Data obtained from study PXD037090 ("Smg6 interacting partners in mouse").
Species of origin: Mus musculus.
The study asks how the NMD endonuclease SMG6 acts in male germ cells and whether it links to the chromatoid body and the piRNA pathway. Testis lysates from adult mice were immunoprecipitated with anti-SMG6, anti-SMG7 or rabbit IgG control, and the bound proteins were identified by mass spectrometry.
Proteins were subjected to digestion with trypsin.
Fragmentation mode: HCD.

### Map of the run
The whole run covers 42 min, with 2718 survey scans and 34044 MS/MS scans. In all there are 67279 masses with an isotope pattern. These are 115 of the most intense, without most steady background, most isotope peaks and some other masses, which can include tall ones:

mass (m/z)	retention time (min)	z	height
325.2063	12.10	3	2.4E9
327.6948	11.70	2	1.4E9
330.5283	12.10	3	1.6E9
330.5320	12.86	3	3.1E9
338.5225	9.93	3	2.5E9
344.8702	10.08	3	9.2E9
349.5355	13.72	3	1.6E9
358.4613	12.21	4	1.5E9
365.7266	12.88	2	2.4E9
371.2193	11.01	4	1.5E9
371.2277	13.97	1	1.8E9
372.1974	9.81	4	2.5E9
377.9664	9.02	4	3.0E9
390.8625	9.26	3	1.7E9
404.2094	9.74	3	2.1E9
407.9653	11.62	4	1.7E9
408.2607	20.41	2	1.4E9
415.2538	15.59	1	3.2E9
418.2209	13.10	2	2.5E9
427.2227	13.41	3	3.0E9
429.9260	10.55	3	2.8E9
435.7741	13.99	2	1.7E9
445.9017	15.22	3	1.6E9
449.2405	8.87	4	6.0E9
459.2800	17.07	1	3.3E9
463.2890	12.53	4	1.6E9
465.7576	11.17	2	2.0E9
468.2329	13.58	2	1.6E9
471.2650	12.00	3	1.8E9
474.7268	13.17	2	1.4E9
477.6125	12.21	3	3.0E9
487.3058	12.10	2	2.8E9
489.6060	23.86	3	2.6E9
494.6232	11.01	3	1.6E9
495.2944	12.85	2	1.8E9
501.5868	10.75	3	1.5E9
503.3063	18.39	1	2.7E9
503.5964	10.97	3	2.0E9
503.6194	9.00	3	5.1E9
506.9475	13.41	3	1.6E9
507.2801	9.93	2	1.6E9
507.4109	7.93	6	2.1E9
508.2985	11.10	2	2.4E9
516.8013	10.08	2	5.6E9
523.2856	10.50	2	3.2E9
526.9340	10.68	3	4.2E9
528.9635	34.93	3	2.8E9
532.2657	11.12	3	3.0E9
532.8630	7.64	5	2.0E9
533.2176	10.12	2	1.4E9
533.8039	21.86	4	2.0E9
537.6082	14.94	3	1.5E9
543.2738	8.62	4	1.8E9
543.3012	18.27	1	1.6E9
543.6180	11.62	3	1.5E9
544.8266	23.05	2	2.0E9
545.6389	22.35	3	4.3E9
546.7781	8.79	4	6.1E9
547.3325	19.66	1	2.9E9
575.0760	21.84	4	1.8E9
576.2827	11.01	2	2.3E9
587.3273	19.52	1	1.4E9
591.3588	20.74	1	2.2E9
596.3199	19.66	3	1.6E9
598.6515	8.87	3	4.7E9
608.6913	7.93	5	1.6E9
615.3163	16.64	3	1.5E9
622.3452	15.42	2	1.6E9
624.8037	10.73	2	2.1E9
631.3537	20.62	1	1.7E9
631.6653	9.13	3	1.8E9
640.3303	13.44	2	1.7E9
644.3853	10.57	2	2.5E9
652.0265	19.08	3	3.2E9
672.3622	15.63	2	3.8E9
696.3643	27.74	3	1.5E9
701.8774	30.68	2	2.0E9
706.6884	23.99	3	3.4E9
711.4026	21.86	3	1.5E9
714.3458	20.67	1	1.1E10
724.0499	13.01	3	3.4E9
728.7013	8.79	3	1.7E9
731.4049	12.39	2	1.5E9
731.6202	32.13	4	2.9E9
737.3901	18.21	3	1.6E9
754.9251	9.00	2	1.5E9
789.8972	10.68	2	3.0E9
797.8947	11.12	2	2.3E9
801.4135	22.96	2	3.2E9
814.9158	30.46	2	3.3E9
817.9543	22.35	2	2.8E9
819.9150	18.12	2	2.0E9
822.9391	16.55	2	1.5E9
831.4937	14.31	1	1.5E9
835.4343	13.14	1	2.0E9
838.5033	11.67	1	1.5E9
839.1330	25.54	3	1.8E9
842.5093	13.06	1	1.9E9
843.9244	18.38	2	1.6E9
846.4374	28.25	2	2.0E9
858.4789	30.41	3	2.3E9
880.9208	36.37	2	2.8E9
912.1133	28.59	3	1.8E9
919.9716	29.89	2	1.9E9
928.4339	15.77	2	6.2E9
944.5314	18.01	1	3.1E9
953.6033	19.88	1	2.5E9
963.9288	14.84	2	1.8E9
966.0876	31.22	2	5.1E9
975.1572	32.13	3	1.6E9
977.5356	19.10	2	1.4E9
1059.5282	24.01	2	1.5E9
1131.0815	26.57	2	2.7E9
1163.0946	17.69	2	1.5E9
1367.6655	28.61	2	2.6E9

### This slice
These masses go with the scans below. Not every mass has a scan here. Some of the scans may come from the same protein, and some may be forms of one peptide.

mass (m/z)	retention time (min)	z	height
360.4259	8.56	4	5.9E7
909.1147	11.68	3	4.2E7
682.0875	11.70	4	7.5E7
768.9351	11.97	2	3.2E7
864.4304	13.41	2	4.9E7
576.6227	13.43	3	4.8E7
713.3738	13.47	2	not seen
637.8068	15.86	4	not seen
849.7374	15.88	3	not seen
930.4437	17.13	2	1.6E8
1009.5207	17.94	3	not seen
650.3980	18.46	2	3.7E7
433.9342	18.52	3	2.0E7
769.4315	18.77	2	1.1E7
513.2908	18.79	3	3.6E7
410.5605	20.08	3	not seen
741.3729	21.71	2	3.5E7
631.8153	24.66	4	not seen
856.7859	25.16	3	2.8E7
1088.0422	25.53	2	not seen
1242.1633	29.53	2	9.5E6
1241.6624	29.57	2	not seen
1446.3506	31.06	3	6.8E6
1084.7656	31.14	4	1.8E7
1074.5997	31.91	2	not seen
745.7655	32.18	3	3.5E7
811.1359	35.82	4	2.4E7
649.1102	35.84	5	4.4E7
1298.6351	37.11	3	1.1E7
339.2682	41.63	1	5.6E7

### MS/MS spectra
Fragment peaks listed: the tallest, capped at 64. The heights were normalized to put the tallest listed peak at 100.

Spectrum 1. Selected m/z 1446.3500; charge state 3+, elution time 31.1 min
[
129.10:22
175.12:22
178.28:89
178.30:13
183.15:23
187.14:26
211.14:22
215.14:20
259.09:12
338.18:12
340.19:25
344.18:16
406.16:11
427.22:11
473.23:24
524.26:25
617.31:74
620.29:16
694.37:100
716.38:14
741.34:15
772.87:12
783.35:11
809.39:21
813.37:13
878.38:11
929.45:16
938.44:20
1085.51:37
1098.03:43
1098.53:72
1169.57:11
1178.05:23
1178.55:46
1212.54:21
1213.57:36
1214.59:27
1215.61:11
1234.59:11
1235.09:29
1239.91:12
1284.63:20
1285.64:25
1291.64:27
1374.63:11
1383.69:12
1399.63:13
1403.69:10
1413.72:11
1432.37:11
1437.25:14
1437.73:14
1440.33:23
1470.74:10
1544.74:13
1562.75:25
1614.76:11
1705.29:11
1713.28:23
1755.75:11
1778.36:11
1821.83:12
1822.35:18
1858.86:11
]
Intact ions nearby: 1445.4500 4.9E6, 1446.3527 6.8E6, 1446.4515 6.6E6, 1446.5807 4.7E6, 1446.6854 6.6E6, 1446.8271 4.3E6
Sequences that fit: {"TIEEFYKGEDGEN(+0.98)LEILC(+57.02)PLQNQAC(+57.02)VAKFEDGIWYR via the M+1 peak": "75%", "TIEEFYKGEDGENLEILC(+57.02)PLQN(+0.98)QAC(+57.02)VAKFEDGIWYR via the M+1 peak": "10%"}
From: RING finger protein 17 (Rnf17, Q99MV7)
Fragment ions for the first candidate: 175.12 -> y1; 183.15 -> int. PL-CO; 187.14 -> a2; 211.14 -> int. PL; 215.14 -> b2; 259.09 -> int. EE; 338.18 -> y2; 344.18 -> b3; 406.16 -> int. EEF; 473.23 -> b4; 524.26 -> y3; 620.29 -> b5; 694.37 -> y5; 783.35 -> b6; 809.39 -> y6; 878.38 -> b15++; 938.44 -> y7; 1085.51 -> y8; 1098.03 -> y18++; 1098.53 -> y18++ isotope; 1178.05 -> y19++; 1178.55 -> y19++ isotope; 1212.54 -> b10; 1234.59 -> y20++; 1235.09 -> y20++ isotope; 1284.63 -> y10; 1285.64 -> y10 isotope; 1374.63 -> y34+++; 1383.69 -> y11; 1403.69 -> y23-NH3++; 1440.33 -> parent-NH3+++; 1562.75 -> y26++; 1614.76 -> y13; 1713.28 -> y29++; 1755.75 -> b15; 1821.83 -> b31++; 1858.86 -> y31++

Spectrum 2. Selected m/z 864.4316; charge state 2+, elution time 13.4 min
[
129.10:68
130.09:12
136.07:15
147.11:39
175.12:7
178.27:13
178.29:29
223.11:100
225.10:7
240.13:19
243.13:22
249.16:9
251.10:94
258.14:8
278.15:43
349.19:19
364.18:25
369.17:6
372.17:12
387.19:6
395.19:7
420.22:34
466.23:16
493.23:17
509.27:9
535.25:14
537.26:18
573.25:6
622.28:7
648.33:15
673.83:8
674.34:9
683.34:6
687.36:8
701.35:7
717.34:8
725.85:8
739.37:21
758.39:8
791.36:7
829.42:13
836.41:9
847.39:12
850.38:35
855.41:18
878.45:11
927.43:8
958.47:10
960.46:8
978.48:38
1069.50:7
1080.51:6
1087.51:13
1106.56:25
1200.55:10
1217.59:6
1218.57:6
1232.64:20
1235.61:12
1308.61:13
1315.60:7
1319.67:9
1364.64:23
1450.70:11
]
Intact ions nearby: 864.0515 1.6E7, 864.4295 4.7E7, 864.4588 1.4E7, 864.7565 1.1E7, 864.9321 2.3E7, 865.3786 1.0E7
Sequences that fit: {"SYIEEKKSDLDAAMK": "99%"}
From: RING finger protein 17 (Rnf17, Q99MV7)
Fragment ions: 129.10 -> y1-H2O; 130.09 -> y1-NH3; 136.07 -> imm. Y; 147.11 -> y1; 223.11 -> a2; 240.13 -> int. EK-H2O; 243.13 -> int. IE; 251.10 -> b2; 258.14 -> int. EK; 278.15 -> y2; 349.19 -> y3; 364.18 -> b3; 369.17 -> int. EEK-H2O; 372.17 -> int. IEE; 387.19 -> int. EEK; 420.22 -> y4; 493.23 -> b4; 535.25 -> y5; 622.28 -> b5; 648.33 -> y6; 673.83 -> y12-H2O++; 717.34 -> b13-NH3++; 725.85 -> b13++; 739.37 -> y13++; 791.36 -> b14++; 850.38 -> y8; 855.41 -> parent-H2O++; 878.45 -> b7; 960.46 -> y9-H2O; 978.48 -> y9; 1080.51 -> b9; 1106.56 -> y10; 1217.59 -> y11-H2O; 1218.57 -> y11-NH3; 1235.61 -> y11; 1308.61 -> b11; 1364.64 -> y12; 1450.70 -> b13

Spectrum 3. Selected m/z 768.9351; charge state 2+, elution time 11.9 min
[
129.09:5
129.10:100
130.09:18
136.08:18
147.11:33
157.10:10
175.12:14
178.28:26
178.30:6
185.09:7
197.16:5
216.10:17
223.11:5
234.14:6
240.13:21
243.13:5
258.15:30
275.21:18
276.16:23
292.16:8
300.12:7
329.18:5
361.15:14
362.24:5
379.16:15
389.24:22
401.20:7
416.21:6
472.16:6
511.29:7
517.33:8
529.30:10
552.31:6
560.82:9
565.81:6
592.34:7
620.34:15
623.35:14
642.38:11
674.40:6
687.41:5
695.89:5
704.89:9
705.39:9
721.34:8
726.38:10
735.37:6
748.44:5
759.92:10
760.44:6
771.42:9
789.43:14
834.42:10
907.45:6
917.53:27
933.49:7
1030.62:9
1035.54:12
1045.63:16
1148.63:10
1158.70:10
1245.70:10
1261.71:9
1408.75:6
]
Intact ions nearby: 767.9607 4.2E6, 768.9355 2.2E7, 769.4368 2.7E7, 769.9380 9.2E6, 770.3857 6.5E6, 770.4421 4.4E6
Sequences that fit: {"KYSQIKDATILEK": "99%"}
From: RING finger protein 17 (Rnf17, Q99MV7)
Fragment ions: 129.10 -> y1-H2O; 130.09 -> y1-NH3; 136.08 -> imm. Y; 147.11 -> y1; 216.10 -> int. SQ; 243.13 -> int. LE; 258.15 -> y2-H2O; 276.16 -> y2; 292.16 -> b2; 329.18 -> int. SQI; 361.15 -> int. YSQ-H2O; 379.16 -> int. YSQ; 389.24 -> y3; 401.20 -> int. DATI; 416.21 -> int. KDAT; 565.81 -> b10-H2O++; 592.34 -> a5; 620.34 -> b5; 623.35 -> y11++; 674.40 -> y6; 695.89 -> b12++; 704.89 -> y12++; 705.39 -> y12++ isotope; 748.44 -> b6; 759.92 -> parent-H2O++; 771.42 -> y7-H2O; 789.43 -> y7; 917.53 -> y8; 1030.62 -> y9; 1035.54 -> b9; 1148.63 -> b10; 1245.70 -> y11; 1261.71 -> b11; 1408.75 -> y12

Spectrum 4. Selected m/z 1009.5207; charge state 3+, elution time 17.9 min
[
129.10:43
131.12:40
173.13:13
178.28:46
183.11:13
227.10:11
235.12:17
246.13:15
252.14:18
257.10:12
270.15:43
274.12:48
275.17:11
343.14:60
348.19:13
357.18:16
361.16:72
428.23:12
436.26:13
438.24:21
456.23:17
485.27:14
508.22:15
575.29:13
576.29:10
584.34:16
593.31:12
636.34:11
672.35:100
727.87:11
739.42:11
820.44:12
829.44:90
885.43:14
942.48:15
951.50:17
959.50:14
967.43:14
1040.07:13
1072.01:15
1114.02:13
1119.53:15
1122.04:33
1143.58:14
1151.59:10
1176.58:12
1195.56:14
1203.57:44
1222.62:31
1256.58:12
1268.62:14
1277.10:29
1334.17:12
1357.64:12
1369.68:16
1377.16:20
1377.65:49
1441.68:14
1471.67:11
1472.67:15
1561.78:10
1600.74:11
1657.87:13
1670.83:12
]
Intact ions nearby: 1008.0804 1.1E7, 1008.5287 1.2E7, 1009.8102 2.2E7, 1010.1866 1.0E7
Sequences that fit: {"KVDAAVLTDETPEPPLQAEAPDRHLEGK": "90%"}
From: RING finger protein 17 (Rnf17, Q99MV7)
Fragment ions: 129.10 -> y1-H2O; 357.18 -> int. VDAA; 436.26 -> int. PPLQ; 485.27 -> b5; 576.29 -> y10++; 584.34 -> b6; 636.34 -> int. PPLQAE; 739.42 -> y6; 820.44 -> y15-H2O++; 829.44 -> y15++; 885.43 -> y16-NH3++; 942.48 -> y17++; 951.50 -> y8; 1143.58 -> b11; 1151.59 -> y10; 1222.62 -> y11; 1334.17 -> y25-NH3++; 1369.68 -> b13; 1657.87 -> y15
Probable second peptide in the scan: LC(+57.02)SLFYTNEEVAKNTHC(+57.02)SSLPHYQK/3 at m/z 1009.48, with 274.12 -> b2; 275.17 -> y2; 361.16 -> b3; 438.24 -> y3; 575.29 -> y4; 672.35 -> y5; 1119.53 -> y9; 1256.58 -> y10; 1357.64 -> y11

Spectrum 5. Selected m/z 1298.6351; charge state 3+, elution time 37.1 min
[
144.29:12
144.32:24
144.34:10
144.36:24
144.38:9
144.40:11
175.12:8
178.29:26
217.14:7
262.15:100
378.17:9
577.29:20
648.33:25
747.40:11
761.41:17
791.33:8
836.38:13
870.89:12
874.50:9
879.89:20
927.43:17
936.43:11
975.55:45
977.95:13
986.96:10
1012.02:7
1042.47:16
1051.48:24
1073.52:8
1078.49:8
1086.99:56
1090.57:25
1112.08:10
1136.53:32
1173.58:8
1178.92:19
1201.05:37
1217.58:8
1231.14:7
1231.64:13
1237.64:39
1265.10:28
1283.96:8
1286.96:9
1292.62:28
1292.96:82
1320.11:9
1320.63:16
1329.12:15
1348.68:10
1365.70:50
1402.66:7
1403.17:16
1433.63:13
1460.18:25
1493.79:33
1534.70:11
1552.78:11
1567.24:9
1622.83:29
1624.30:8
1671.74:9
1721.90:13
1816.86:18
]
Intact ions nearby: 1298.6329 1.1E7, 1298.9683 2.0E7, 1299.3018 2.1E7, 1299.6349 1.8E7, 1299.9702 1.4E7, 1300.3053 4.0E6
Sequences that fit: {"MLDSTQDQTRQETHSLTEAVEKQFDTLLASLDSR": "99%"}
From: RING finger protein 17 (Rnf17, Q99MV7)
Fragment ions: 175.12 -> y1; 217.14 -> a2; 262.15 -> y2; 577.29 -> y5; 648.33 -> y6; 747.40 -> y13++; 761.41 -> y7; 791.33 -> b7; 836.38 -> b14++; 870.89 -> b15-H2O++; 874.50 -> y8; 879.89 -> b15++; 927.43 -> b16-H2O++; 936.43 -> b16++; 975.55 -> y9; 977.95 -> b17-H2O++; 986.96 -> b17++; 1012.02 -> y18++; 1042.47 -> b18-H2O++; 1051.48 -> b18++; 1078.49 -> b19-NH3++; 1086.99 -> b19++; 1090.57 -> y10; 1112.08 -> y20++; 1136.53 -> b20++; 1178.92 -> y31+++; 1201.05 -> b21++; 1231.14 -> y22++; 1231.64 -> y22++ isotope; 1237.64 -> y11; 1265.10 -> b22++; 1292.62 -> parent-H2O+++; 1292.96 -> parent-NH3+++; 1320.11 -> b23-H2O++; 1320.63 -> b23-NH3++; 1329.12 -> b23++; 1348.68 -> y12-NH3; 1365.70 -> y12; 1402.66 -> b24++; 1403.17 -> b24++ isotope; 1433.63 -> b12; 1460.18 -> b25++; 1493.79 -> y13; 1567.24 -> b27++; 1622.83 -> y14; 1671.74 -> b14; 1721.90 -> y15; 1816.86 -> b32++

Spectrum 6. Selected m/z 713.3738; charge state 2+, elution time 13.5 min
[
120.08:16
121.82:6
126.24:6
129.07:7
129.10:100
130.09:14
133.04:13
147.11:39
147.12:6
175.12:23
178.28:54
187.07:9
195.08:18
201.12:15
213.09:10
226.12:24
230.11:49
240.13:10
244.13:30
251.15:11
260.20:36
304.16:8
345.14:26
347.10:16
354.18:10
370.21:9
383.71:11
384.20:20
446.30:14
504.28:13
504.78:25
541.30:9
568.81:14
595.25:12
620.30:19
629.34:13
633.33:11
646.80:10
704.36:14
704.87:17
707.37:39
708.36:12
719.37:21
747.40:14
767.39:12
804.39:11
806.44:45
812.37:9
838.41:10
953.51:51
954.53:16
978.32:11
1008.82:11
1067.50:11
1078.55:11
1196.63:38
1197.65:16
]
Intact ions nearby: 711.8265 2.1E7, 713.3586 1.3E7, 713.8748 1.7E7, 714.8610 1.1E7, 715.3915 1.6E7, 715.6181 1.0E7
Sequences that fit: {"TQDKFVTC(+57.02)SVIK": "99%"}
From: RING finger protein 17 (Rnf17, Q99MV7)
Fragment ions: 120.08 -> imm. F; 129.10 -> y1-H2O; 130.09 -> y1-NH3; 133.04 -> imm. C(cam); 147.11 -> y1; 201.12 -> int. VT; 213.09 -> b2-NH3; 230.11 -> b2; 244.13 -> int. DK; 260.20 -> y2; 345.14 -> b3; 446.30 -> y4; 541.30 -> y9++; 620.30 -> b5; 704.36 -> parent-H2O++; 707.37 -> y6; 719.37 -> b6; 806.44 -> y7; 953.51 -> y8; 1196.63 -> y10

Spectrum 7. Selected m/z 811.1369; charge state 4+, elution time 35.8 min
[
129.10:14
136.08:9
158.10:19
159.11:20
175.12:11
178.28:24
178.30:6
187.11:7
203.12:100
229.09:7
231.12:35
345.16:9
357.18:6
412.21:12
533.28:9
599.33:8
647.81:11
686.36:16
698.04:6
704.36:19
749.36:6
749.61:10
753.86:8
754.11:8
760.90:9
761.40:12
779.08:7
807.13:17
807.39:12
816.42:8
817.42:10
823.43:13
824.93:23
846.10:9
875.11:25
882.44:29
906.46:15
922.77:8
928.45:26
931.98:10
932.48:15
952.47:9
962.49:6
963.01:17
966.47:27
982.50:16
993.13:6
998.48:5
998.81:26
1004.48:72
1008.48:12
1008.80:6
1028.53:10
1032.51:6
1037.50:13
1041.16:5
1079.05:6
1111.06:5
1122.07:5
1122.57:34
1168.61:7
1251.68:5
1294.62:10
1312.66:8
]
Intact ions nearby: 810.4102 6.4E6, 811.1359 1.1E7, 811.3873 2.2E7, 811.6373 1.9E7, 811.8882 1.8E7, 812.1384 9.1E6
Sequences that fit: {"MVNNC(+57.02)SSDLEKTVDQLINDLEHSSSIHR": "99%"}
From: RING finger protein 17 (Rnf17, Q99MV7)
Fragment ions: 175.12 -> y1; 203.12 -> a2; 229.09 -> int. NN; 231.12 -> b2; 345.16 -> b3; 357.18 -> int. DQL; 412.21 -> y7++; 533.28 -> y9++; 599.33 -> y5; 647.81 -> y11++; 686.36 -> y6; 698.04 -> y18+++; 704.36 -> y12++; 760.90 -> y13++; 761.40 -> y13++ isotope; 816.42 -> y14-NH3++; 823.43 -> y7; 824.93 -> y14++; 846.10 -> y22+++; 875.11 -> y23+++; 882.44 -> y15++; 928.45 -> y24+++; 931.98 -> y16++; 932.48 -> y16++ isotope; 952.47 -> y8; 966.47 -> y25+++; 982.50 -> y17++; 1004.48 -> y26+++; 1037.50 -> y27+++; 1111.06 -> y19++; 1294.62 -> y11

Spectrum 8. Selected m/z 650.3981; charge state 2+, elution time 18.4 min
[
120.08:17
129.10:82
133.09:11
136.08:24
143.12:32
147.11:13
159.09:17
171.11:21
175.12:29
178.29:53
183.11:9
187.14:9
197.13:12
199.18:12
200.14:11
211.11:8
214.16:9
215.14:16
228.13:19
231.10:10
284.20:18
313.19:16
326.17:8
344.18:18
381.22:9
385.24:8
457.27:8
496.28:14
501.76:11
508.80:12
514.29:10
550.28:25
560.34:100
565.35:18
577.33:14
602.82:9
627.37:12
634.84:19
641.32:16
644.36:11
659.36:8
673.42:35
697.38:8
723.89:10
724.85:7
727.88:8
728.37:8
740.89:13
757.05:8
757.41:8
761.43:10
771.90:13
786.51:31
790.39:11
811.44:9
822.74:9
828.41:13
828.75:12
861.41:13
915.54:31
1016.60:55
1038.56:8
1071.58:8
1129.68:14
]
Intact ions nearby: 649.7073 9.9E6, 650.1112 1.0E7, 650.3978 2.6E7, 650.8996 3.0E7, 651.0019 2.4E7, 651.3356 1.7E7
Sequences that fit: {"GIITEIIPSKTK": "99%"}
From: RING finger protein 17 (Rnf17, Q99MV7)
Fragment ions: 129.10 -> y1-H2O; 143.12 -> a2; 147.11 -> y1; 171.11 -> b2; 284.20 -> b3; 313.19 -> int. PSK; 326.17 -> int. ITE-H2O; 344.18 -> int. ITE; 385.24 -> b4; 457.27 -> int. IITE; 496.28 -> b5-H2O; 514.29 -> b5; 560.34 -> y5; 565.35 -> y10++; 627.37 -> b6; 673.42 -> y6; 786.51 -> y7; 915.54 -> y8; 1016.60 -> y9; 1129.68 -> y10

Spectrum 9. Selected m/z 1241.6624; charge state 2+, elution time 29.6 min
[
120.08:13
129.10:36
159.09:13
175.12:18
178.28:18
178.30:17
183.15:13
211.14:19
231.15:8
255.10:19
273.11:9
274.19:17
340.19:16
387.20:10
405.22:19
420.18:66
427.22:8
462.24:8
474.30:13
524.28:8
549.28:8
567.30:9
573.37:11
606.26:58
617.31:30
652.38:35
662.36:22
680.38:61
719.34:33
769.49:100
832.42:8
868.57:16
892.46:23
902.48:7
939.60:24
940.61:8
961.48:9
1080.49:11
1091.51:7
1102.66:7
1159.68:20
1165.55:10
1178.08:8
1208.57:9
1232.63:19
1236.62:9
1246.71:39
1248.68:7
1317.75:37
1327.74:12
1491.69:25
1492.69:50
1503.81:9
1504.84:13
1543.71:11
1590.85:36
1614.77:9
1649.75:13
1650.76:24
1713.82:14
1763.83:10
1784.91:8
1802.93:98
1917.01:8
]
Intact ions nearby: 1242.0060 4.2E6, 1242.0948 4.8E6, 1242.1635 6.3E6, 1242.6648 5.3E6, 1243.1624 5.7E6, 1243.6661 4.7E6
Sequences that fit: {"KFFGSLPDSWASGYAVPVVTVVR": "99%"}
From: Protein HTATIP2 (Htatip2, Q9Z2G9)
Fragment ions: 120.08 -> imm. F; 159.09 -> imm. W; 175.12 -> y1; 183.15 -> int. LP-CO; 211.14 -> int. LP; 274.19 -> y2; 474.30 -> y4; 549.28 -> b5-H2O; 567.30 -> b5; 573.37 -> y5; 652.38 -> a6; 662.36 -> b6-H2O; 680.38 -> b6; 769.49 -> y7; 868.57 -> y8; 892.46 -> b8; 939.60 -> y9; 961.48 -> b9-H2O; 1102.66 -> y10; 1159.68 -> y11; 1165.55 -> b10; 1236.62 -> b11; 1246.71 -> y12; 1317.75 -> y13; 1503.81 -> y14; 1543.71 -> b14; 1590.85 -> y15; 1614.77 -> b15; 1713.82 -> b16; 1784.91 -> y17-H2O; 1802.93 -> y17

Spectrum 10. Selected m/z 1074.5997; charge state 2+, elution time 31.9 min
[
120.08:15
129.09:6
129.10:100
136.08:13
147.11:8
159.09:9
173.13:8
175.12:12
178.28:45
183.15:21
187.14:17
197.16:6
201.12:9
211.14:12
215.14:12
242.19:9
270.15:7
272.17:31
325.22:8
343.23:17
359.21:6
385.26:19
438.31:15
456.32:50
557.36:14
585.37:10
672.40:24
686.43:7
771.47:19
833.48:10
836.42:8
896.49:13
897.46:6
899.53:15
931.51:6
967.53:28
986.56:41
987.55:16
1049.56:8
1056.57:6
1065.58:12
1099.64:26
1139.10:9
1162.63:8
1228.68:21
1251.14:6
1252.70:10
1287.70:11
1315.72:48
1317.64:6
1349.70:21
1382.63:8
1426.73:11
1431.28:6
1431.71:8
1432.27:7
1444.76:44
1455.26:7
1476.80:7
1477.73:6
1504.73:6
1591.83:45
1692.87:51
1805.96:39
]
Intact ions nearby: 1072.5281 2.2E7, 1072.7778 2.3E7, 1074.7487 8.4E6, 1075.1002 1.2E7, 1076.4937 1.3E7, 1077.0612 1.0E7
Sequences that fit: {"TLKLTFESELSQVSSIIPR": "99%"}
From: RING finger protein 17 (Rnf17, Q99MV7)
Fragment ions: 120.08 -> imm. F; 173.13 -> int. LS-CO; 175.12 -> y1; 183.15 -> int. IP-CO; 187.14 -> a2; 201.12 -> int. LS; 211.14 -> int. IP; 215.14 -> b2; 242.19 -> int. LK; 272.17 -> y2; 325.22 -> b3-H2O; 343.23 -> b3; 385.26 -> y3; 438.31 -> b4-H2O; 456.32 -> b4; 557.36 -> b5; 585.37 -> y5; 672.40 -> y6; 686.43 -> b6-H2O; 771.47 -> y7; 833.48 -> b7; 899.53 -> y8; 967.53 -> y17++; 986.56 -> y9; 987.55 -> b18++; 1049.56 -> b9; 1065.58 -> parent-H2O++; 1099.64 -> y10; 1162.63 -> b10; 1228.68 -> y11; 1315.72 -> y12; 1444.76 -> y13; 1476.80 -> b13; 1591.83 -> y14; 1692.87 -> y15; 1805.96 -> y16

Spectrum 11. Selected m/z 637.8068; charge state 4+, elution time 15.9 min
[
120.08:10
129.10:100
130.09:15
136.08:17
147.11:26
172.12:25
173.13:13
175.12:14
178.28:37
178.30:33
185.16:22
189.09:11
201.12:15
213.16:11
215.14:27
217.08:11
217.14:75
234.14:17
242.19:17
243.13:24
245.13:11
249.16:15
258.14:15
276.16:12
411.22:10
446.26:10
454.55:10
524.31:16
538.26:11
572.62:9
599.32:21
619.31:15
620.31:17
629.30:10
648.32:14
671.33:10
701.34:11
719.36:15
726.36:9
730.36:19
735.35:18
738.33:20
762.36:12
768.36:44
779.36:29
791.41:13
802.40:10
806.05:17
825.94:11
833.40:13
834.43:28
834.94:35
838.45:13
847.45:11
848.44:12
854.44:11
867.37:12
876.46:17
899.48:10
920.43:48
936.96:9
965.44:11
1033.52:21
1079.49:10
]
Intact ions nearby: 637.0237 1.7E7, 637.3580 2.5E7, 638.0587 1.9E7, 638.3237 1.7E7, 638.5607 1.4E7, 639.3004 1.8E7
Sequences that fit: {"MLDSTQDQTRQETHSLTEAVEK via the M+1 peak": "90%"}
From: RING finger protein 17 (Rnf17, Q99MV7)
Fragment ions: 129.10 -> y1-H2O; 130.09 -> y1-NH3; 147.11 -> y1; 217.14 -> a2; 245.13 -> b2; 258.14 -> y2-H2O; 276.16 -> y2; 446.26 -> y4; 768.36 -> y20+++; 806.05 -> y21+++; 876.46 -> y8

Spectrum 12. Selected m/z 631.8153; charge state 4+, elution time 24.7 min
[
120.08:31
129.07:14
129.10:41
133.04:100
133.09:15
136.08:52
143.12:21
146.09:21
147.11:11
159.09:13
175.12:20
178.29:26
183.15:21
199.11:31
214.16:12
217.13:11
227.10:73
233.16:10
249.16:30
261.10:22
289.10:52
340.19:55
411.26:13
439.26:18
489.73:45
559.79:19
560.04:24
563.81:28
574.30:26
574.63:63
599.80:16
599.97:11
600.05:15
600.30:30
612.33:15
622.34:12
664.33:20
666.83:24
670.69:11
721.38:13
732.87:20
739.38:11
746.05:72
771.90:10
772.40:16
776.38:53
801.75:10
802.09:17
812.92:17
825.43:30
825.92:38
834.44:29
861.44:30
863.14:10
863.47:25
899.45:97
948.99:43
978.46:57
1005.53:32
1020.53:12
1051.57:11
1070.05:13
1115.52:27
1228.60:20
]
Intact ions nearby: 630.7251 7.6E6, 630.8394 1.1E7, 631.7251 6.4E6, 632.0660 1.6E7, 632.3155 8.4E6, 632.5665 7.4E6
Sequences that fit: {"AGC(+57.02)PELVFVSHVIHPC(+57.02)HFYVR": "99%"}
From: RING finger protein 17 (Rnf17, Q99MV7)
Fragment ions: 120.08 -> imm. F; 129.07 -> b2; 133.04 -> imm. C(cam); 136.08 -> imm. Y; 175.12 -> y1; 199.11 -> int. PE-CO; 227.10 -> int. PE; 261.10 -> a3; 289.10 -> b3; 340.19 -> int. PEL; 439.26 -> int. PELV; 489.73 -> y7++; 559.79 -> y18++++; 560.04 -> y18++++ isotope; 599.80 -> y19++++; 599.97 -> y14+++; 600.05 -> y19++++ isotope; 600.30 -> y19++++ 2nd isotope; 664.33 -> y10++; 670.69 -> y16+++; 721.38 -> y5; 732.87 -> y11++; 746.05 -> y18+++; 776.38 -> y12++; 825.92 -> y13++; 899.45 -> y14++; 948.99 -> y15++; 978.46 -> y7; 1005.53 -> y16++; 1070.05 -> y17++; 1115.52 -> y8; 1228.60 -> y9

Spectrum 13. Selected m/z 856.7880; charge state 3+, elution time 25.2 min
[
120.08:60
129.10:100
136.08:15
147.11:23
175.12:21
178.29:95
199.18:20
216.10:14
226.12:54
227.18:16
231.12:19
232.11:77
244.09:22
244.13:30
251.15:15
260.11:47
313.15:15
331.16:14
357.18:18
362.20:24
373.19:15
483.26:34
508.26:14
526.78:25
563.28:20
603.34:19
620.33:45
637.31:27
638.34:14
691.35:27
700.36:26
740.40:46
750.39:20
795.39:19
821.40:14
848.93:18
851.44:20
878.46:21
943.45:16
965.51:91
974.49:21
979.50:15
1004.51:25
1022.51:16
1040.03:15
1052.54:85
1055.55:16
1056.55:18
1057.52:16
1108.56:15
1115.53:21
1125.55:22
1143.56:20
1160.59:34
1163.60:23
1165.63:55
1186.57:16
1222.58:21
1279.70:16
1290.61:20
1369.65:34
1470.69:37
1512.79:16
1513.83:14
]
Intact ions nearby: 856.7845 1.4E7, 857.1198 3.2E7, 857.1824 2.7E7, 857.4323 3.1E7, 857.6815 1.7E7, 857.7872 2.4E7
Sequences that fit: {"DKSQGAIDQLSFILSPQHQISQK": "99%"}
From: Tudor domain-containing protein 5 (Tdrd5, Q5VCS6)
Fragment ions: 120.08 -> imm. F; 129.10 -> y1-H2O; 147.11 -> y1; 199.18 -> int. IL-CO; 216.10 -> int. SQ; 226.12 -> b2-H2O; 227.18 -> int. IL; 244.09 -> int. DQ; 244.13 -> b2; 313.15 -> b3-H2O; 331.16 -> b3; 357.18 -> int. IDQ; 362.20 -> y3; 483.26 -> y8++; 526.78 -> y9++; 563.28 -> b11-H2O++; 603.34 -> y5; 637.31 -> b12-NH3++; 691.35 -> int. PQHQIS; 700.36 -> b7; 740.40 -> y6; 750.39 -> b14-NH3++; 851.44 -> y7-NH3; 943.45 -> b9; 965.51 -> y8; 974.49 -> b18-H2O++; 1052.54 -> y9; 1055.55 -> y19++; 1056.55 -> b10; 1125.55 -> b11-H2O; 1143.56 -> b11; 1165.63 -> y10; 1290.61 -> b12; 1512.79 -> y13

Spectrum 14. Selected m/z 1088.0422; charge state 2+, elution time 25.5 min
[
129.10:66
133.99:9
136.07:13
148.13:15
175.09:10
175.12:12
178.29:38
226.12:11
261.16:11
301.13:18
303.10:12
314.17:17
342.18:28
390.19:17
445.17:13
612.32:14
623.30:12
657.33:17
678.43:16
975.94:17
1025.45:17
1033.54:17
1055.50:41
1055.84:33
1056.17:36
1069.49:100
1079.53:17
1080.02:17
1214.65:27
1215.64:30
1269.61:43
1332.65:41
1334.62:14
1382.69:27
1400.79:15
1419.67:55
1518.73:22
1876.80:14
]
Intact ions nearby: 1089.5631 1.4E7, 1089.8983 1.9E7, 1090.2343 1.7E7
Sequences that fit: {"AMLNNLVSPSSGQMELLENK": "90%"}
From: Protein HTATIP2 (Htatip2, Q9Z2G9)
Fragment ions: 129.10 -> y1-H2O; 175.09 -> a2; 261.16 -> y2; 342.18 -> int. LNN; 390.19 -> y3; 657.33 -> b6; 1079.53 -> parent-NH3++; 1332.65 -> y12; 1419.67 -> y13; 1518.73 -> y14

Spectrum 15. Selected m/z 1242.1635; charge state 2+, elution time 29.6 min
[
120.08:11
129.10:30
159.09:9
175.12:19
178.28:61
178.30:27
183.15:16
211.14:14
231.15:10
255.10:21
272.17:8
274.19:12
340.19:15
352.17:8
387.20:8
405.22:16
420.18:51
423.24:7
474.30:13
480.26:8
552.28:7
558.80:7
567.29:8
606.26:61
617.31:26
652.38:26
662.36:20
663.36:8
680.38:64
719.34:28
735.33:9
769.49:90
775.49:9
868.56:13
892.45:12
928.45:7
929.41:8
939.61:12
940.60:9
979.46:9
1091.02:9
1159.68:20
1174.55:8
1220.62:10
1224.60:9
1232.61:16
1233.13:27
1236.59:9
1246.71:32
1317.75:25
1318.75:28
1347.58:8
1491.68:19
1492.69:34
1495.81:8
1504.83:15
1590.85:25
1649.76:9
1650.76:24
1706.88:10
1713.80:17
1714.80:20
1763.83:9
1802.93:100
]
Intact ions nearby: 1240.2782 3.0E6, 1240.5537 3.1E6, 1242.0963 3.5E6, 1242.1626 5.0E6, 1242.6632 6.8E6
Sequences that fit: {"KFFGSLPDSWASGYAVPVVTVVR via the M+1 peak": "99%"}
From: Protein HTATIP2 (Htatip2, Q9Z2G9)
Fragment ions: 120.08 -> imm. F; 159.09 -> imm. W; 175.12 -> y1; 183.15 -> int. LP-CO; 211.14 -> int. LP; 274.19 -> y2; 352.17 -> int. FFG; 423.24 -> b3; 474.30 -> y4; 480.26 -> b4; 567.29 -> b5; 652.38 -> a6; 662.36 -> b6-H2O; 663.36 -> b6-NH3; 680.38 -> b6; 769.49 -> y7; 868.56 -> y8; 892.45 -> b8; 939.61 -> y9; 1159.68 -> y11; 1233.13 -> parent-NH3++; 1236.59 -> b11; 1246.71 -> y12; 1317.75 -> y13; 1318.75 -> y13 isotope; 1590.85 -> y15; 1713.80 -> b16; 1714.80 -> b16 isotope; 1802.93 -> y17

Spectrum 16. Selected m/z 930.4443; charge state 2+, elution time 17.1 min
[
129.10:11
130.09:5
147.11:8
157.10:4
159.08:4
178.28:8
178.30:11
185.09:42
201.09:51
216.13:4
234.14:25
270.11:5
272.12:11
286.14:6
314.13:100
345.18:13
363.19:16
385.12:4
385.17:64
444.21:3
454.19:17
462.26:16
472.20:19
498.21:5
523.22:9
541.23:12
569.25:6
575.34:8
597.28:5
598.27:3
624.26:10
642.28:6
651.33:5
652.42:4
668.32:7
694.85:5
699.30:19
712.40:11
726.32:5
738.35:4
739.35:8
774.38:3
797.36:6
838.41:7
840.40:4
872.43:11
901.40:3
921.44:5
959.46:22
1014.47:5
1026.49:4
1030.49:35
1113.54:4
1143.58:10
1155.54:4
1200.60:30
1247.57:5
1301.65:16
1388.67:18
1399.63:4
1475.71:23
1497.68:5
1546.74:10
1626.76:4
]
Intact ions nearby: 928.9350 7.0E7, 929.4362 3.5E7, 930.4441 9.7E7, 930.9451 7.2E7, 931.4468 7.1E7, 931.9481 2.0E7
Sequences that fit: {"(+42.01)-AAEASSTGLASC(+57.02)HLVESK": "99%"}
From: RING finger protein 17 (Rnf17, Q99MV7)
Fragment ions: 129.10 -> y1-H2O; 130.09 -> y1-NH3; 147.11 -> y1; 157.10 -> a2; 159.08 -> int. AS; 185.09 -> b2; 201.09 -> int. AE; 216.13 -> y2-H2O; 234.14 -> y2; 272.12 -> int. AEA; 286.14 -> a3; 314.13 -> b3; 345.18 -> y3-H2O; 363.19 -> y3; 385.17 -> b4; 444.21 -> a5; 454.19 -> b5-H2O; 462.26 -> y4; 472.20 -> b5; 498.21 -> int. SC(+57.02)HL; 541.23 -> b6-H2O; 575.34 -> y5; 642.28 -> b7-H2O; 651.33 -> y12++; 694.85 -> y13++; 699.30 -> b8-H2O; 712.40 -> y6; 738.35 -> y14++; 872.43 -> y7; 921.44 -> parent-H2O++; 959.46 -> y8; 1030.49 -> y9; 1143.58 -> y10; 1200.60 -> y11; 1301.65 -> y12; 1388.67 -> y13; 1475.71 -> y14; 1546.74 -> y15

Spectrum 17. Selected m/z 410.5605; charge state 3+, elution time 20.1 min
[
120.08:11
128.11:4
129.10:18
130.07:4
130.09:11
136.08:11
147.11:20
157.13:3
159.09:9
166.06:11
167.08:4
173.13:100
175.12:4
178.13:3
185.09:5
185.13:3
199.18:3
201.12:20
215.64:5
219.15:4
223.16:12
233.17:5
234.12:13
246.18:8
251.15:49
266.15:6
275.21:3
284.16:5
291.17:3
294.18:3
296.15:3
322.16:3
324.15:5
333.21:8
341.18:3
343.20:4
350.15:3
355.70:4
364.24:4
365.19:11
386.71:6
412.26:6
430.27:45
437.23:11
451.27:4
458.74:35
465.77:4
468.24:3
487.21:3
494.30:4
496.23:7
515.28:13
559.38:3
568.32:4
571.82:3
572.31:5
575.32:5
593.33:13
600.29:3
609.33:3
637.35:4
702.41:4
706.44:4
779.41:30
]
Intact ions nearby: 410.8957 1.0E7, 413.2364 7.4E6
Sequences that fit: {"SLLHWYPSVK": "99%"}
From: Tudor domain-containing protein 5 (Tdrd5, Q5VCS6)
Fragment ions: 129.10 -> y1-H2O; 130.09 -> y1-NH3; 136.08 -> imm. Y; 147.11 -> y1; 159.09 -> imm. W; 167.08 -> int. PS-H2O; 173.13 -> a2; 185.09 -> int. PS; 201.12 -> b2; 215.64 -> y4++; 223.16 -> int. LH-CO; 246.18 -> y2; 251.15 -> int. LH; 266.15 -> int. PSV-H2O; 284.16 -> int. PSV; 296.15 -> int. HW-CO; 322.16 -> int. WY-CO; 324.15 -> int. HW; 333.21 -> y3; 350.15 -> int. WY; 364.24 -> int. LLH; 412.26 -> y4-H2O; 430.27 -> y4; 437.23 -> int. LHW; 451.27 -> b4; 458.74 -> y7++; 487.21 -> int. HWY; 515.28 -> y8++; 571.82 -> y9++; 575.32 -> y5-H2O; 593.33 -> y5; 600.29 -> int. LHWY; 637.35 -> b5; 779.41 -> y6

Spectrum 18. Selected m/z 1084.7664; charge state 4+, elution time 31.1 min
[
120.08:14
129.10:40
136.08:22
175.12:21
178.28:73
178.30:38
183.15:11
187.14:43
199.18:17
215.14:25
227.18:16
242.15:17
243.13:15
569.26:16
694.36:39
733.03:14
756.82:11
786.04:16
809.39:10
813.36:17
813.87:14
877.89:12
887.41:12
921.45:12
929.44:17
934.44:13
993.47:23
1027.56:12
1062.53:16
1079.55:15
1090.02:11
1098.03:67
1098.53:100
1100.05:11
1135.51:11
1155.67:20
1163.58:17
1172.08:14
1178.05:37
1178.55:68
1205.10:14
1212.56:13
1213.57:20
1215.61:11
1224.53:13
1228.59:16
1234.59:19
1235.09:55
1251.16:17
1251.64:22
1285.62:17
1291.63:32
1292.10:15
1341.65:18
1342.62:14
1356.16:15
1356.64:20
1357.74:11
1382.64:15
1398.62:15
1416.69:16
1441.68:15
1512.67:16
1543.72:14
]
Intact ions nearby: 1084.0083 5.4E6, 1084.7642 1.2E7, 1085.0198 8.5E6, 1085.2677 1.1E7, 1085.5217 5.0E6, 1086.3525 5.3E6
Sequences that fit: {"TIEEFYKGEDGENLEILC(+57.02)PLQNQAC(+57.02)VAKFEDGIWYR via the M+1 peak": "45%", "TIEEFYKGEDGENLEILC(+57.02)PLQN(+0.98)QAC(+57.02)VAKFEDGIWYR": "35%", "TIEEFYKGEDGENLEILC(+57.02)PLQNQ(+0.98)AC(+57.02)VAKFEDGIWYR": "5%"}
From: RING finger protein 17 (Rnf17, Q99MV7)
Fragment ions for the first candidate: 120.08 -> imm. F; 136.08 -> imm. Y; 175.12 -> y1; 187.14 -> a2; 215.14 -> b2; 694.36 -> y5; 756.82 -> b13++; 809.39 -> y6; 813.36 -> b14++; 877.89 -> b15++; 934.44 -> b16++; 1098.03 -> y18++; 1098.53 -> y18++ isotope; 1178.05 -> y19++; 1178.55 -> y19++ isotope; 1212.56 -> b10; 1213.57 -> b10 isotope; 1234.59 -> y20++; 1235.09 -> y20++ isotope; 1398.62 -> b12; 1512.67 -> b13; 1543.72 -> y12

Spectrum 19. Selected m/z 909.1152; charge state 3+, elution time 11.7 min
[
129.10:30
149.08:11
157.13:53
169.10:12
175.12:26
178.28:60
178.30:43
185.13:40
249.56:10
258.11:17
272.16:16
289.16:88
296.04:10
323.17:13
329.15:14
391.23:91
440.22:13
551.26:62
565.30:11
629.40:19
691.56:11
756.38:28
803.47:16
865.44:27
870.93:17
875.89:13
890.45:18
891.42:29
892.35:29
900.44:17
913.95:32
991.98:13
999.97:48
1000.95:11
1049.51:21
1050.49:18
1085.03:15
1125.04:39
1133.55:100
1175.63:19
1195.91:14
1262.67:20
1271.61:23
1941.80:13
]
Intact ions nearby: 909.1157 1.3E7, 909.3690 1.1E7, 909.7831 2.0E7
Sequences that fit: {"ALSSTPAVGDSPENHSGSVESSPGSLKK": "90%"}
From: Tudor domain-containing protein 5 (Tdrd5, Q5VCS6)
Fragment ions: 129.10 -> y1-H2O; 157.13 -> a2; 185.13 -> b2; 272.16 -> b3; 329.15 -> int. SSPG; 440.22 -> int. PAVGD; 629.40 -> y6; 803.47 -> y8; 913.95 -> y18++; 999.97 -> y20++; 1049.51 -> y21++; 1085.03 -> y22++; 1125.04 -> y23-NH3++; 1133.55 -> y23++; 1175.63 -> y12; 1262.67 -> y13

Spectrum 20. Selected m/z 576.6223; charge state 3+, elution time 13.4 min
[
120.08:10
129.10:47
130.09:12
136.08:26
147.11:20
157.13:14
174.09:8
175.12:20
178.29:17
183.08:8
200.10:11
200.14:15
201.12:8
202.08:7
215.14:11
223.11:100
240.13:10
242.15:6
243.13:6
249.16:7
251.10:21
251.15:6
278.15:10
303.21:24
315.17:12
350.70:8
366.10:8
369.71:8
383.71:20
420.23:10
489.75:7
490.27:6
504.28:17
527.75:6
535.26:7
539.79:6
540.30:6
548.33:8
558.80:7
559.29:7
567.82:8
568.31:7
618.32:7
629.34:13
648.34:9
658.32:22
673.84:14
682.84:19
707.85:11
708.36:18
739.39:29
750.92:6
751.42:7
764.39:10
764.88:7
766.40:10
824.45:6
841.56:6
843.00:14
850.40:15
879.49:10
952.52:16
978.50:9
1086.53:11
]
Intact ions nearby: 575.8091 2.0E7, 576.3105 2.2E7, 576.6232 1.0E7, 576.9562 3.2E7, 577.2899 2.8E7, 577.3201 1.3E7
Same neutral mass as scan 2, at another charge and at about the same time. Recurring here: scan 2's y1, y2, y4, y5, y6, y8, y9 and y13++.
Sequences that fit: {"SYIEEKKSDLDAAMK": "99%"}
From: RING finger protein 17 (Rnf17, Q99MV7)
Fragment ions: 129.10 -> y1-H2O; 130.09 -> y1-NH3; 136.08 -> imm. Y; 147.11 -> y1; 223.11 -> a2; 251.10 -> b2; 278.15 -> y2; 420.23 -> y4; 489.75 -> y9++; 535.26 -> y5; 618.32 -> y11++; 648.34 -> y6; 673.84 -> y12-H2O++; 682.84 -> y12++; 739.39 -> y13++; 850.40 -> y8; 978.50 -> y9

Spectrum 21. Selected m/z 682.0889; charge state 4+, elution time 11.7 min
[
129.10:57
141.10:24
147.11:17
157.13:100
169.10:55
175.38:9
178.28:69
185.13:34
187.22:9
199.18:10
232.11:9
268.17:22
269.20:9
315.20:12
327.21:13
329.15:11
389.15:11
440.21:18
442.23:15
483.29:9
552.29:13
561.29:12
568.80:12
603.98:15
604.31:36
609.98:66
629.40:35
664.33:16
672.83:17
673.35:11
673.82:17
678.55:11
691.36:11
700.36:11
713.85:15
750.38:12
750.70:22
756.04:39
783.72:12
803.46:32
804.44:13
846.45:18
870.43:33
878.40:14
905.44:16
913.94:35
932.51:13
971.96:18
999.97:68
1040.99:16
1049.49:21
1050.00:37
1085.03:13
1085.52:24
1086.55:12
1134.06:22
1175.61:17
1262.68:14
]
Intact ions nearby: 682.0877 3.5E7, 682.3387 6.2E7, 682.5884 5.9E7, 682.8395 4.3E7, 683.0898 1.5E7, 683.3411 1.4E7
The same neutral mass as scan 19, in a different charge state and at about the same time. Recurring here: that scan's y6, y8, y12, y13, y18++, y20++, y21++ and y22++.
Sequences that fit: {"ALSSTPAVGDSPENHSGSVESSPGSLKK": "99%"}
From: Tudor domain-containing protein 5 (Tdrd5, Q5VCS6)
Fragment ions: 129.10 -> y1-H2O; 141.10 -> int. PA-CO; 147.11 -> y1; 157.13 -> a2; 169.10 -> int. PA; 185.13 -> b2; 268.17 -> int. PAV; 315.20 -> y6++; 329.15 -> int. SSPG; 440.21 -> int. PAVGD; 442.23 -> b5-H2O; 483.29 -> int. PGSLK; 629.40 -> y6; 664.33 -> y27++++; 691.36 -> y14-H2O++; 700.36 -> y14++; 756.04 -> y23+++; 803.46 -> y8; 870.43 -> y17++; 905.44 -> y18-NH3++; 913.94 -> y18++; 932.51 -> y9; 999.97 -> y20++; 1040.99 -> y21-NH3++; 1049.49 -> y21++; 1050.00 -> y21++ isotope; 1085.03 -> y22++; 1175.61 -> y12; 1262.68 -> y13

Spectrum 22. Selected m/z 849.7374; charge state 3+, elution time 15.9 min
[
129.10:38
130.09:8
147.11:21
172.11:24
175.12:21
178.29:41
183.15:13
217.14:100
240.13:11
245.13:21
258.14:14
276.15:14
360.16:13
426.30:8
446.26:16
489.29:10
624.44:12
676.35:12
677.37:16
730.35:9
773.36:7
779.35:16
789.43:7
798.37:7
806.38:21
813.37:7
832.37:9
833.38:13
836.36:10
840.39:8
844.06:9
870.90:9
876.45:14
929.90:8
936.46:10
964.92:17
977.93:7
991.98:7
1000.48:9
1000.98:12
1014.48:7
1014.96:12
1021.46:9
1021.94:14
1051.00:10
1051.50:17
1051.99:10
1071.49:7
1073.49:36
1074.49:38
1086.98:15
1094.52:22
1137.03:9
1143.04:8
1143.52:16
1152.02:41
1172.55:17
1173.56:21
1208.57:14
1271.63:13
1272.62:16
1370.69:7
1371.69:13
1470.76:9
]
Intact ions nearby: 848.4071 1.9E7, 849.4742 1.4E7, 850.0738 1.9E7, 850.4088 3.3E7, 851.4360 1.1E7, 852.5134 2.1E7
Sequences that fit: {"MLDSTQDQTRQETHSLTEAVEK": "99%"}
From: RING finger protein 17 (Rnf17, Q99MV7)
Fragment ions: 129.10 -> y1-H2O; 130.09 -> y1-NH3; 147.11 -> y1; 217.14 -> a2; 245.13 -> b2; 258.14 -> y2-H2O; 276.15 -> y2; 360.16 -> b3; 446.26 -> y4; 676.35 -> y6; 789.43 -> y7; 836.36 -> b14++; 844.06 -> parent-NH3+++; 870.90 -> b15-H2O++; 876.45 -> y8; 936.46 -> y16++; 977.93 -> b17-H2O++; 991.98 -> y17-NH3++; 1000.48 -> y17++; 1000.98 -> y17++ isotope; 1051.00 -> y18++; 1051.50 -> y18++ isotope; 1086.98 -> b19++; 1094.52 -> y19++; 1143.04 -> y20-H2O++; 1143.52 -> y20-NH3++; 1152.02 -> y20++; 1208.57 -> y21++; 1371.69 -> y12

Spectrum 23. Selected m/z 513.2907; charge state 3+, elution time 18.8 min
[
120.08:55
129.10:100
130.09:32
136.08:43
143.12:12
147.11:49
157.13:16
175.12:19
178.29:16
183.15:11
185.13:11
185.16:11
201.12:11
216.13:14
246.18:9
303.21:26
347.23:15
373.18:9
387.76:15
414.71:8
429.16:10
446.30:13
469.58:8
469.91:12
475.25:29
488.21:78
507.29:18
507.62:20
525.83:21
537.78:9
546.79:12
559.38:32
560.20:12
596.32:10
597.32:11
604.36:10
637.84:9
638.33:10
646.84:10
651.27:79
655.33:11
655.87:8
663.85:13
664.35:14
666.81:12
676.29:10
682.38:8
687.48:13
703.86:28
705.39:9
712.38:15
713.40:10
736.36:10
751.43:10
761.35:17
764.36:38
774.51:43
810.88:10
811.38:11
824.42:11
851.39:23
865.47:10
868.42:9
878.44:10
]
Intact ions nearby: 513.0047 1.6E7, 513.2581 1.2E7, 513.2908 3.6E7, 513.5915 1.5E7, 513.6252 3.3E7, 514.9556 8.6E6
Sequences that fit: {"RTDDYLSKLVTVK": "99%"}
From: RING finger protein 17 (Rnf17, Q99MV7)
Fragment ions: 129.10 -> y1-H2O; 130.09 -> y1-NH3; 136.08 -> imm. Y; 147.11 -> y1; 201.12 -> int. LS; 216.13 -> int. SK; 246.18 -> y2; 347.23 -> y3; 373.18 -> b3; 387.76 -> y7++; 446.30 -> y4; 488.21 -> b4; 507.29 -> parent-H2O+++; 507.62 -> parent-H2O+++ isotope; 525.83 -> y9++; 537.78 -> b9-H2O++; 546.79 -> b9++; 559.38 -> y5; 596.32 -> b10++; 637.84 -> b11-H2O++; 638.33 -> b11-NH3++; 646.84 -> b11++; 651.27 -> b5; 682.38 -> y12-H2O++; 687.48 -> y6; 736.36 -> a6; 764.36 -> b6; 774.51 -> y7; 851.39 -> b7
Probable second peptide in the scan: MPTDDINFESLKK/3 at m/z 513.26, with 560.20 -> b5; 604.36 -> y5; 751.43 -> y6; 865.47 -> y7

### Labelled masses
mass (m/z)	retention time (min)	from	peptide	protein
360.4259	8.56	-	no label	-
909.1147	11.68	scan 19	ALSSTPAVGDSPENHSGSVESSPGSLKK	Tdrd5
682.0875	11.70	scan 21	ALSSTPAVGDSPENHSGSVESSPGSLKK	Tdrd5
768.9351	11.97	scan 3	KYSQIKDATILEK	Rnf17
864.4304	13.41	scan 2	SYIEEKKSDLDAAMK	Rnf17
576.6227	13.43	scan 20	SYIEEKKSDLDAAMK	Rnf17
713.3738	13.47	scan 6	TQDKFVTC(+57.02)SVIK	Rnf17
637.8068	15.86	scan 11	MLDSTQDQTRQETHSLTEAVEK via the M+1 peak	Rnf17
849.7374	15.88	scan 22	MLDSTQDQTRQETHSLTEAVEK	Rnf17
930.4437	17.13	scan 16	(+42.01)-AAEASSTGLASC(+57.02)HLVESK	Rnf17
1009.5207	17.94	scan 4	KVDAAVLTDETPEPPLQAEAPDRHLEGK	Rnf17
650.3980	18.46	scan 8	GIITEIIPSKTK	Rnf17
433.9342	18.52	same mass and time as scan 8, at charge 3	GIITEIIPSKTK	Rnf17
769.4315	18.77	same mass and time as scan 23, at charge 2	RTDDYLSKLVTVK	Rnf17
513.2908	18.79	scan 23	RTDDYLSKLVTVK	Rnf17
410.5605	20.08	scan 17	SLLHWYPSVK	Tdrd5
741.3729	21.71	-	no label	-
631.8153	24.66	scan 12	AGC(+57.02)PELVFVSHVIHPC(+57.02)HFYVR	Rnf17
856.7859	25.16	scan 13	DKSQGAIDQLSFILSPQHQISQK	Tdrd5
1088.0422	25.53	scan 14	AMLNNLVSPSSGQMELLENK	Htatip2
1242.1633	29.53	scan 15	KFFGSLPDSWASGYAVPVVTVVR via the M+1 peak	Htatip2
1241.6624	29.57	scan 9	KFFGSLPDSWASGYAVPVVTVVR	Htatip2
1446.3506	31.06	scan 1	TIEEFYKGEDGEN(+0.98)LEILC(+57.02)PLQNQAC(+57.02)VAKFEDGIWYR via the M+1 peak (uncertain)	Rnf17
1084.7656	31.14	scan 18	TIEEFYKGEDGENLEILC(+57.02)PLQNQAC(+57.02)VAKFEDGIWYR via the M+1 peak (uncertain)	Rnf17
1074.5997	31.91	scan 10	TLKLTFESELSQVSSIIPR	Rnf17
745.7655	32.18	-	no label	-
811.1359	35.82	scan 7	MVNNC(+57.02)SSDLEKTVDQLINDLEHSSSIHR	Rnf17
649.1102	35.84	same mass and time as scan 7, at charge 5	MVNNC(+57.02)SSDLEKTVDQLINDLEHSSSIHR	Rnf17
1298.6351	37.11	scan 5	MLDSTQDQTRQETHSLTEAVEKQFDTLLASLDSR	Rnf17
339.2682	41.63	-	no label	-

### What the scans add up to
- Scans 1, 2, 3, 4, 5, 6, 7, 8, 10, 11, 12, 16, 18, 20, 22 and 23: 13 peptides of RING finger protein 17 (Rnf17, Q99MV7). These scans cover residues 2-19, 104-131, 166-199, 210-237, 260-278, 341-368, 438-471, 508-519, 734-769 and 841-852 of its 1640 residues.
- Scans 9, 14 and 15: 2 peptides of Protein HTATIP2 (Htatip2, Q9Z2G9). These scans cover residues 186-228 of its 242 residues.
- Scans 13, 17, 19 and 21: 3 peptides of Tudor domain-containing protein 5 (Tdrd5, Q5VCS6). These scans cover residues 933-960, 974-996 and 1019-1028 of its 1040 residues.